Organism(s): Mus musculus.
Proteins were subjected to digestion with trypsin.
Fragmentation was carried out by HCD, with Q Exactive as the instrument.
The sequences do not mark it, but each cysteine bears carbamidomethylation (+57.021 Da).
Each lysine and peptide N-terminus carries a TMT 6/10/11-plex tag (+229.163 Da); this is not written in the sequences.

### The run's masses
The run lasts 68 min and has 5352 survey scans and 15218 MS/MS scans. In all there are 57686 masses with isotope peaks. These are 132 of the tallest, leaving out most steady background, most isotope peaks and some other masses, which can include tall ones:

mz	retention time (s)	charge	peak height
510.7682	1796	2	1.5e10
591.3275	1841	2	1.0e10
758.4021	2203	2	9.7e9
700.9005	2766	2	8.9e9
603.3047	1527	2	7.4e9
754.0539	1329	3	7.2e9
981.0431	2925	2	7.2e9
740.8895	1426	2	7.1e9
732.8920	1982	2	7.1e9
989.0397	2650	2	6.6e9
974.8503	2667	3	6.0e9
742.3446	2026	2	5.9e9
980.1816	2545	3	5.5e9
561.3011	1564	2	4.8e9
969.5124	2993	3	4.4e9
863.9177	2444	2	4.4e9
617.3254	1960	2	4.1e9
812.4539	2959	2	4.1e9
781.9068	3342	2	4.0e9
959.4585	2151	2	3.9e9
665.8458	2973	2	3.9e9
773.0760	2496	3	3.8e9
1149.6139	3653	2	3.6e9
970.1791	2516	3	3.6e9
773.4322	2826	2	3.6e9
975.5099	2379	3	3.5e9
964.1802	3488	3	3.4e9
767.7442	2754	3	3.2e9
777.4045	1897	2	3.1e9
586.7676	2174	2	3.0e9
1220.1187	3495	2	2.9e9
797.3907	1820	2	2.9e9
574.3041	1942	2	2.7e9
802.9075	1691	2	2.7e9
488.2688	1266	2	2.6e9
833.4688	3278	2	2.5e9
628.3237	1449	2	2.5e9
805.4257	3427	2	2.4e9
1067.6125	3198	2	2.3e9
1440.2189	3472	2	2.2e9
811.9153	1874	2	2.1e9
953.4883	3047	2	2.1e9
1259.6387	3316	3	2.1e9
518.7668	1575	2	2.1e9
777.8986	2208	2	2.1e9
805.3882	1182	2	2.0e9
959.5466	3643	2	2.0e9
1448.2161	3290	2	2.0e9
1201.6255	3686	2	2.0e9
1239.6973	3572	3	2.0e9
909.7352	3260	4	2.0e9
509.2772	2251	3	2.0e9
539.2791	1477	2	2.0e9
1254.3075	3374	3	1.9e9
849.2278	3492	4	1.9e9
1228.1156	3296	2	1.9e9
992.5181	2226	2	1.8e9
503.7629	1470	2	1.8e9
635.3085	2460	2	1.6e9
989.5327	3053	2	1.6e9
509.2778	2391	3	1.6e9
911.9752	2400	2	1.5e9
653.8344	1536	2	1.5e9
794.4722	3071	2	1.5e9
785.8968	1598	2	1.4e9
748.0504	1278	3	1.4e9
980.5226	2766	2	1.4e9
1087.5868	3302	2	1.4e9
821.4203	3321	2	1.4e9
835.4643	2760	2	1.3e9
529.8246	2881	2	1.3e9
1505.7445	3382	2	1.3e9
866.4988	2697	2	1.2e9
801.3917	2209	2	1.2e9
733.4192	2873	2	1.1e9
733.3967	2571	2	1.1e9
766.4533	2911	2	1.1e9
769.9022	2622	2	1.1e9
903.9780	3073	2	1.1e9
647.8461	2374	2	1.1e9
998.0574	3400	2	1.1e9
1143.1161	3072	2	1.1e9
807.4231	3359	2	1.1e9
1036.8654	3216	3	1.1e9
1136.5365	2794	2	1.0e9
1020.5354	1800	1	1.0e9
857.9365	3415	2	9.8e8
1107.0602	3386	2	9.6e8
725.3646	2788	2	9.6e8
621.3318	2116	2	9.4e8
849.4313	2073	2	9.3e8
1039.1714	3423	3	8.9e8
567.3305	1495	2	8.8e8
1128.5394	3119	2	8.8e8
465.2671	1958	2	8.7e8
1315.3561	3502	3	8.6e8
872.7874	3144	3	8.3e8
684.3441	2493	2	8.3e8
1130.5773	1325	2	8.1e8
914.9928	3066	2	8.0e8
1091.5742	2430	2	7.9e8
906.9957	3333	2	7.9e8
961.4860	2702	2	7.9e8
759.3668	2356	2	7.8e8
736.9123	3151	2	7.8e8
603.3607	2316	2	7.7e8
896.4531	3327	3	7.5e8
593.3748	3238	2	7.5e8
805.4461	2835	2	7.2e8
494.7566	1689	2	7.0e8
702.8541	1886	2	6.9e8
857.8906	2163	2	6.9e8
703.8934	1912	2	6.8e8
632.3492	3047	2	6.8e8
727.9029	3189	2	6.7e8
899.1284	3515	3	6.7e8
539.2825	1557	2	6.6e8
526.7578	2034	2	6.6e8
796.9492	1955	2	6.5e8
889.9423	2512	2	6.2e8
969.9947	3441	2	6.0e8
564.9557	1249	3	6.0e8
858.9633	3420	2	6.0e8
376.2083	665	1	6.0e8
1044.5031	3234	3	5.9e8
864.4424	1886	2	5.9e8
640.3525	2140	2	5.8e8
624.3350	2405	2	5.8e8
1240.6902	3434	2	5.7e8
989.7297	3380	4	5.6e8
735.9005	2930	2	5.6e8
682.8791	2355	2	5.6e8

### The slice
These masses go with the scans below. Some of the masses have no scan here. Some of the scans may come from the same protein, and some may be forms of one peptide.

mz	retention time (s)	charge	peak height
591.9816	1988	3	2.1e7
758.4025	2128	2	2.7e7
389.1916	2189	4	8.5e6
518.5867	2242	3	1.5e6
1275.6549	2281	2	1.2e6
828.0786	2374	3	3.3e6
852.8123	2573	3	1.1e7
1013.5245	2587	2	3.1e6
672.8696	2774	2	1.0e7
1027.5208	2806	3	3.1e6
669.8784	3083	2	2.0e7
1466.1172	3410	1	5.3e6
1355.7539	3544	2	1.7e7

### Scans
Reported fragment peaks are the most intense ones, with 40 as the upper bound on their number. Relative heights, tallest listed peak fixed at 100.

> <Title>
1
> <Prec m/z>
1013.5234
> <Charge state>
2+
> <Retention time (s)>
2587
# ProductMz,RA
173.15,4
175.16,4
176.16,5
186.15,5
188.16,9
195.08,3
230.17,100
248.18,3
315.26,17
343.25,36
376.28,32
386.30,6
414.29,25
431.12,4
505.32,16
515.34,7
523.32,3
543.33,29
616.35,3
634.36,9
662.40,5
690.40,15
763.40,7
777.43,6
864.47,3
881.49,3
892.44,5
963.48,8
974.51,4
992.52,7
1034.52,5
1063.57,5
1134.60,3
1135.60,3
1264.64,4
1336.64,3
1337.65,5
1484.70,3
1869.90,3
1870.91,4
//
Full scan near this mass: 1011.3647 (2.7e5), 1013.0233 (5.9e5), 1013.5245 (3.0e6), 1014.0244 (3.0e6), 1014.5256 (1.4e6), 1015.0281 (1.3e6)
Peptide call: LAEFSSQAAEEEEK
P(correct): 99%
Explained peaks: tag ion 230.17; a1 315.26; b1 343.25; y1 376.28; a2 386.30; b2 414.29; y2 505.32; a3 515.34; b3 543.33; y3-H2O 616.35; y3 634.36; a4 662.40; b4 690.40; y4 763.40; b5 777.43; b6 864.47; y5 892.44; y6 963.48; b7-H2O 974.51; b7 992.52; y7 1034.52; b8 1063.57; b9 1134.60; b9 13C 1135.60; y10 1336.64

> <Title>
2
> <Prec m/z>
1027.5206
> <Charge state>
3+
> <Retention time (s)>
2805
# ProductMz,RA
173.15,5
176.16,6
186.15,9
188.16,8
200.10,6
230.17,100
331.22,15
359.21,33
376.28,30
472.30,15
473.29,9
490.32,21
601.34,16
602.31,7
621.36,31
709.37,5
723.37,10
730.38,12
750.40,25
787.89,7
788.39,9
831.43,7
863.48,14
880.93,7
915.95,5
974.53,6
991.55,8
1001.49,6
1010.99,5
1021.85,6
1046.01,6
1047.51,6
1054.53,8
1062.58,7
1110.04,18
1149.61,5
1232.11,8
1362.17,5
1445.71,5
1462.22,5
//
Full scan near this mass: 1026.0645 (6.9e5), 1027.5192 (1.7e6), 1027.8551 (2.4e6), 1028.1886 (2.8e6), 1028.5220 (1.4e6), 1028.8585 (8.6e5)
Peptide call: ELEETSERLEEAGGATSAQIEMNK
P(correct): 75%
Explained peaks: int(AQ) 200.10; tag ion 230.17; a1 331.22; b1 359.21; y1 376.28; b2 472.30; y2-NH3 473.29; y2 490.32; b3 601.34; b8 2+ 602.31; y3 621.36; y12-H2O 2+ 709.37; b10 2+ 723.37; b4 730.38; y4 750.40; b11 2+ 787.89; b11 2+ 13C 788.39; b5 831.43; y5 863.48; b15 2+ 915.95; y6 991.55; parent-NH3 3+ 1021.85; b7 1047.51; y7 1062.58; y8 1149.61; y21-NH3 2+ 1232.11

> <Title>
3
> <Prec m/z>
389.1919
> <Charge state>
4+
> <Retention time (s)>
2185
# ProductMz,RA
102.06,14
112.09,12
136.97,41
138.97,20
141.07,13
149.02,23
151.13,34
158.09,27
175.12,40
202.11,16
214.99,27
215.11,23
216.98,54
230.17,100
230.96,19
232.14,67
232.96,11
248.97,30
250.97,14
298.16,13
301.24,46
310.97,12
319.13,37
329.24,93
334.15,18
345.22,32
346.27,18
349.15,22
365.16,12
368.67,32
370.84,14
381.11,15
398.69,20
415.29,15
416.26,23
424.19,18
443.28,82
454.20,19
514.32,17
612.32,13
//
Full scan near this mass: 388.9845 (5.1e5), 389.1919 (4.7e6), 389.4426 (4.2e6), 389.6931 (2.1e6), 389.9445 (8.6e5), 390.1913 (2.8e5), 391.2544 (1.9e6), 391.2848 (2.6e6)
Peptide call: VNADEVGGEALGR, carrying a calcium ion in place of two protons (+37.947 Da) at an undetermined site
P(correct): 90%
Explained peaks: immonium E 102.06; immonium R-NH3 112.09; y1-NH3 158.09; y1 175.12; y2-NH3 215.11; tag ion 230.17; y2 232.14; a1 301.24; b1 329.24; y3 345.22; y7 2+ 349.15; int(VGGE(+37.95)) 381.11; y8 2+ 398.69; a2 415.29; y4 416.26; b2 443.28; y9-H2O 2+ 454.20; b3 514.32; b4-NH3 612.32

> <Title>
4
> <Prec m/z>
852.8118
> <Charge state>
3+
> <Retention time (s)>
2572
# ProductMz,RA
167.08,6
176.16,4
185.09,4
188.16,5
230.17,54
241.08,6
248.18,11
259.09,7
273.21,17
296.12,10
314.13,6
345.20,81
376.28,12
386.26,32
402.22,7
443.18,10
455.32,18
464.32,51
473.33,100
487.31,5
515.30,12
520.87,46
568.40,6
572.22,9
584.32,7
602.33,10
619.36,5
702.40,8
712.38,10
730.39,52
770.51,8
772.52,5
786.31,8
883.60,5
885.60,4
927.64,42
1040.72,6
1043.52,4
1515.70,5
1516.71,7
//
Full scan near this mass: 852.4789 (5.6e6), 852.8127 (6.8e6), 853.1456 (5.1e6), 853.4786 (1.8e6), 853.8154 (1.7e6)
Peptide call: no confident match

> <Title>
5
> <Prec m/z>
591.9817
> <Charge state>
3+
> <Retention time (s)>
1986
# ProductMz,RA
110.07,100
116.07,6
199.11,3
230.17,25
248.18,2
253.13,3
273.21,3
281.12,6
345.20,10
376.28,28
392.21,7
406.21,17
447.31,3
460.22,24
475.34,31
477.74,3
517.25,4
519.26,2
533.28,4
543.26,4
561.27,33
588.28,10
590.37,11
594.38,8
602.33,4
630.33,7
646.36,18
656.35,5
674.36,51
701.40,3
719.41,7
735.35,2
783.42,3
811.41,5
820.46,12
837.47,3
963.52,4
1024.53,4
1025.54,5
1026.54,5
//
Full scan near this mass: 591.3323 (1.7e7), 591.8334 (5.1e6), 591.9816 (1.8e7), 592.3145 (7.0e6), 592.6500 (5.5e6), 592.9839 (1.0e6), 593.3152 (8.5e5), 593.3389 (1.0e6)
Peptide call: DDTLHE(+14.02)TEDVK
P(correct): 90%
Explained peaks: immonium H 110.07; tag ion 230.17; int(HE(+14.02)-CO) 253.13; int(HE(+14.02)) 281.12; b1 345.20; y1 376.28; b5 2+ 406.21; b2 460.22; y2 475.34; b6 2+ 477.74; b7-H2O 2+ 519.26; a3 533.28; b3-H2O 543.26; b3 561.27; y3 590.37; a4 646.36; b4-H2O 656.35; b4 674.36; y4-H2O 701.40; y4 719.41; a5 783.42; b5 811.41; y5 820.46; y6 963.52

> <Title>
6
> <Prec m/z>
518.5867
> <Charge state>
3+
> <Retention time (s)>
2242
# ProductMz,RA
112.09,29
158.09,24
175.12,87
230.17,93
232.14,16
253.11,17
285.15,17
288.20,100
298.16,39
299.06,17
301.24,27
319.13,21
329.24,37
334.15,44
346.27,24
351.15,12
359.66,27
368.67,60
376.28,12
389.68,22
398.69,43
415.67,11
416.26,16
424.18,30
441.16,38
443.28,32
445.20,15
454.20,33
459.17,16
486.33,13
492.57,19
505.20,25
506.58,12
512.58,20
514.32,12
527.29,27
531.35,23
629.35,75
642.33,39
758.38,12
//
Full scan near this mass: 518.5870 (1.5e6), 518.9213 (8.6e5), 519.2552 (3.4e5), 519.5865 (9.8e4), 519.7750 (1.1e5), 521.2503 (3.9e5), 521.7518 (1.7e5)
The same neutral mass as scan 3, in a different charge state. Shared peaks include scan 3's b1, b2, b3, y1, y2, y4 and y8 2+.
Peptide call: VNADEVGGEALGR with a calcium ion in place of two protons (+37.947 Da) (unlocalised)
P(correct): 90%
Explained peaks: immonium R-NH3 112.09; y1-NH3 158.09; y1 175.12; tag ion 230.17; y2 232.14; a1 301.24; b1 329.24; y8-H2O 2+ 389.68; y8 2+ 398.69; y4 416.26; b2 443.28; y9-H2O 2+ 454.20; a3 486.33; parent-H2O 3+ 512.58; b3 514.32; b4 629.35; b5 758.38

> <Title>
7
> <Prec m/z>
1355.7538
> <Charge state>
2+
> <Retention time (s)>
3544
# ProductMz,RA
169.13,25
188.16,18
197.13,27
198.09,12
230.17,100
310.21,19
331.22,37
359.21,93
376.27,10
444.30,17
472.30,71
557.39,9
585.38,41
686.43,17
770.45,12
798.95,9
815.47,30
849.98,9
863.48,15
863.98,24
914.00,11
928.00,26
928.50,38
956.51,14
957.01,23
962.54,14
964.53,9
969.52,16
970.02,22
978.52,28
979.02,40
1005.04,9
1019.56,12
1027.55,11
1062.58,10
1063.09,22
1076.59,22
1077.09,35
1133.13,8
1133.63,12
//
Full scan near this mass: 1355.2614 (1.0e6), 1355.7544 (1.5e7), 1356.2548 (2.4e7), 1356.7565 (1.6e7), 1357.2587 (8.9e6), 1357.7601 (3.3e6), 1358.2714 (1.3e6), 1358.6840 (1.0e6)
Peptide call: ELLTEFGYKGEETPVIVGSAL
P(correct): 99%
Explained peaks: int(PV-CO) 169.13; int(PV) 197.13; tag ion 230.17; int(PVI) 310.21; a1 331.22; b1 359.21; a2 444.30; b2 472.30; a3 557.39; b3 585.38; b4 686.43; b10 2+ 798.95; b5 815.47; b11 2+ 863.48; b11 2+ 13C 863.98; b12 2+ 928.00; b12 2+ 13C 928.50; b6 962.54; b13-H2O 2+ 969.52; b13-H2O 2+ 13C 970.02; b13 2+ 978.52; b13 2+ 13C 979.02; b7 1019.56; b15 2+ 1076.59; b15 2+ 13C 1077.09; b16 2+ 1133.13; b16 2+ 13C 1133.63

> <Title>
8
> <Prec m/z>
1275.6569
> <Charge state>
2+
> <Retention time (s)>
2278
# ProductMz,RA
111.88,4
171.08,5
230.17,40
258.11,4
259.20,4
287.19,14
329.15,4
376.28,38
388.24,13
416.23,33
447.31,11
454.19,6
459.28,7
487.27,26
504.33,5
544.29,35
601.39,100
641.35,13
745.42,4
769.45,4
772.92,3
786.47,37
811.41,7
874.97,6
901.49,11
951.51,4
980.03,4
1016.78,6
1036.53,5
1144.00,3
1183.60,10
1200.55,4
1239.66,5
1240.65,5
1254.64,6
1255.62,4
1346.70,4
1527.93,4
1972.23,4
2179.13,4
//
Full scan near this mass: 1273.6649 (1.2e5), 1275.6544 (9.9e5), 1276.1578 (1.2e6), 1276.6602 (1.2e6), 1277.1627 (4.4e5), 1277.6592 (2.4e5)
Peptide call: GEAGPP(+15.99)GPAGFAGPP(+15.99)GADGQPGAK
P(correct): 70%
Explained peaks: int(P(+15.99)G) 171.08; tag ion 230.17; int(EAG) 258.11; a1 259.20; b1 287.19; y1 376.28; a2 388.24; b2 416.23; y2 447.31; int(PP(+15.99)GAD) 454.19; a3 459.28; b3 487.27; y3 504.33; b4 544.29; y4 601.39; b5 641.35; y6 786.47; b7 811.41; y7 901.49; b10 1036.53; b11 1183.60; y11 1239.66; y11 13C 1240.65; b12 1254.64

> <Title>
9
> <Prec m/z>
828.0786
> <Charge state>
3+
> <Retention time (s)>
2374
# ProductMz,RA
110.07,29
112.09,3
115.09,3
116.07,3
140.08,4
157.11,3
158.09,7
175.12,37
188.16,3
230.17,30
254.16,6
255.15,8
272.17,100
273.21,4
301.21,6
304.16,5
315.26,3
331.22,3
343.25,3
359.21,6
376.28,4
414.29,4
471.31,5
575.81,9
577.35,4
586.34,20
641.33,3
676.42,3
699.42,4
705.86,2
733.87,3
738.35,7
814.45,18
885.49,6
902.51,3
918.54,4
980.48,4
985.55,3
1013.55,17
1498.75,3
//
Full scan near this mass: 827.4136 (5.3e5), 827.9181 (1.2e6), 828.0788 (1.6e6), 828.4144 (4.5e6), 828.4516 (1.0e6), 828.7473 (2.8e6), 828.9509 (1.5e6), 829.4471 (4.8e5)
Peptide call: ALGDIDAQHMQGVQETATDPR
P(correct): 99%
Explained peaks: immonium H 110.07; immonium R-NH3 112.09; y1-H2O 157.11; y1-NH3 158.09; y1 175.12; tag ion 230.17; y2-H2O 254.16; y2-NH3 255.15; y2 272.17; a1 273.21; b1 301.21; b2 414.29; b3 471.31; b9 2+ 575.81; b4 586.34; b10 2+ 641.33; b5 699.42; b12 2+ 733.87; b6 814.45; b7 885.49; a8 985.55; b8 1013.55

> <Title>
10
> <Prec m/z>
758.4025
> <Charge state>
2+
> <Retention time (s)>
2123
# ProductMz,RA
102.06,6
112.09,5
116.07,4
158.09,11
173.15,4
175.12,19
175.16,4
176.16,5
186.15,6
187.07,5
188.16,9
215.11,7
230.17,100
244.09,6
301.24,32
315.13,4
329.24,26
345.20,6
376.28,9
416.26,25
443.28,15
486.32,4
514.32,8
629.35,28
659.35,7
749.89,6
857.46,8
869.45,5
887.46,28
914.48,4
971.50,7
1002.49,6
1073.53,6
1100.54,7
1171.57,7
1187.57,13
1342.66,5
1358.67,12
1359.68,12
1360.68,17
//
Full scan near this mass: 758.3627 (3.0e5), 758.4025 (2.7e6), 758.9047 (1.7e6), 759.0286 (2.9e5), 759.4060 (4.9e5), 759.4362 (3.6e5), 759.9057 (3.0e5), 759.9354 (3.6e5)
Against scan 6, the neutral mass is about 37.95 Da lighter. Recurring here: that scan's b1, b2, b3, b4, y1 and y4.
Peptide call: VNADEVGGEALGR
P(correct): 99%
Explained peaks: immonium E 102.06; immonium R-NH3 112.09; y1-NH3 158.09; y1 175.12; int(AD) 187.07; y2-NH3 215.11; tag ion 230.17; int(GGE) 244.09; a1 301.24; int(GGEA) 315.13; b1 329.24; y4 416.26; b2 443.28; a3 486.32; b3 514.32; b4 629.35; y7 659.35; parent-NH3 2+ 749.89; b6 857.46; y9-H2O 869.45; y9 887.46; b7 914.48; b8 971.50; y10 1002.49; y11 1073.53; b9 1100.54; b10 1171.57; y12 1187.57

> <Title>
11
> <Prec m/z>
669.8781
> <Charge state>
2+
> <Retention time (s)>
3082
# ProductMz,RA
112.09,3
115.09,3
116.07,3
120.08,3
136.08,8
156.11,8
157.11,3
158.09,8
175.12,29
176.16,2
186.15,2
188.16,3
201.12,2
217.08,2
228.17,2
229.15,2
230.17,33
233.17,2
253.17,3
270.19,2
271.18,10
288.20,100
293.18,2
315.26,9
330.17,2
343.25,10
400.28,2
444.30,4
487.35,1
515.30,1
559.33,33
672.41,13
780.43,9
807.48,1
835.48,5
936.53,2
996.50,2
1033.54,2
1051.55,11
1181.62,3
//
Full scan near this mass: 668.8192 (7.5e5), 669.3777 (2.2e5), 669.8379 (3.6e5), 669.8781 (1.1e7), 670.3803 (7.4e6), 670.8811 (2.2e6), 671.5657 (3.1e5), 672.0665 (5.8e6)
Peptide call: ITDLYTDLR
P(correct): 99%
Explained peaks: immonium R-NH3 112.09; immonium Y 136.08; y1-H2O 157.11; y1-NH3 158.09; y1 175.12; int(TD) 217.08; tag ion 230.17; y2-H2O 270.19; y2-NH3 271.18; y2 288.20; a1 315.26; int(TDL) 330.17; b1 343.25; b2 444.30; b3 559.33; b4 672.41; y6 780.43; a5 807.48; b5 835.48; b6 936.53; y8 996.50; b7-H2O 1033.54; b7 1051.55

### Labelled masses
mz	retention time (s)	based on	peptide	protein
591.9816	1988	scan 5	DDTLHE(+14.02)TEDVK	Uqcrb
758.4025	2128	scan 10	VNADEVGGEALGR	a variant or close relative of Hbb-b1
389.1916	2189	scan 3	VNADEVGGEALGR and a calcium ion in place of two protons (+37.947 Da), position not fixed by the fragments	a variant or close relative of Hbb-b1
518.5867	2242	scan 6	VNADEVGGEALGR + a calcium ion in place of two protons (+37.947 Da) (site open)	a variant or close relative of Hbb-b1
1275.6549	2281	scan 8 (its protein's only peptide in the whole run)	GEAGPP(+15.99)GPAGFAGPP(+15.99)GADGQPGAK (uncertain)	Col1a1, if the peptide is right (rests on one peptide)
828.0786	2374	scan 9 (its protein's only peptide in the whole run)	ALGDIDAQHMQGVQETATDPR	Hycc1 (or a close relative) (rests on one peptide)
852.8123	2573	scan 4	unknown	-
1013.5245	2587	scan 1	LAEFSSQAAEEEEK	Myh14
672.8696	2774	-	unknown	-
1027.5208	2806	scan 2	ELEETSERLEEAGGATSAQIEMNK (uncertain)	-
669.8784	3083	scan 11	ITDLYTDLR	Sptbn1
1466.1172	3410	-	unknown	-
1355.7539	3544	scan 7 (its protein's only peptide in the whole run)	ELLTEFGYKGEETPVIVGSAL	Tufm (rests on one peptide)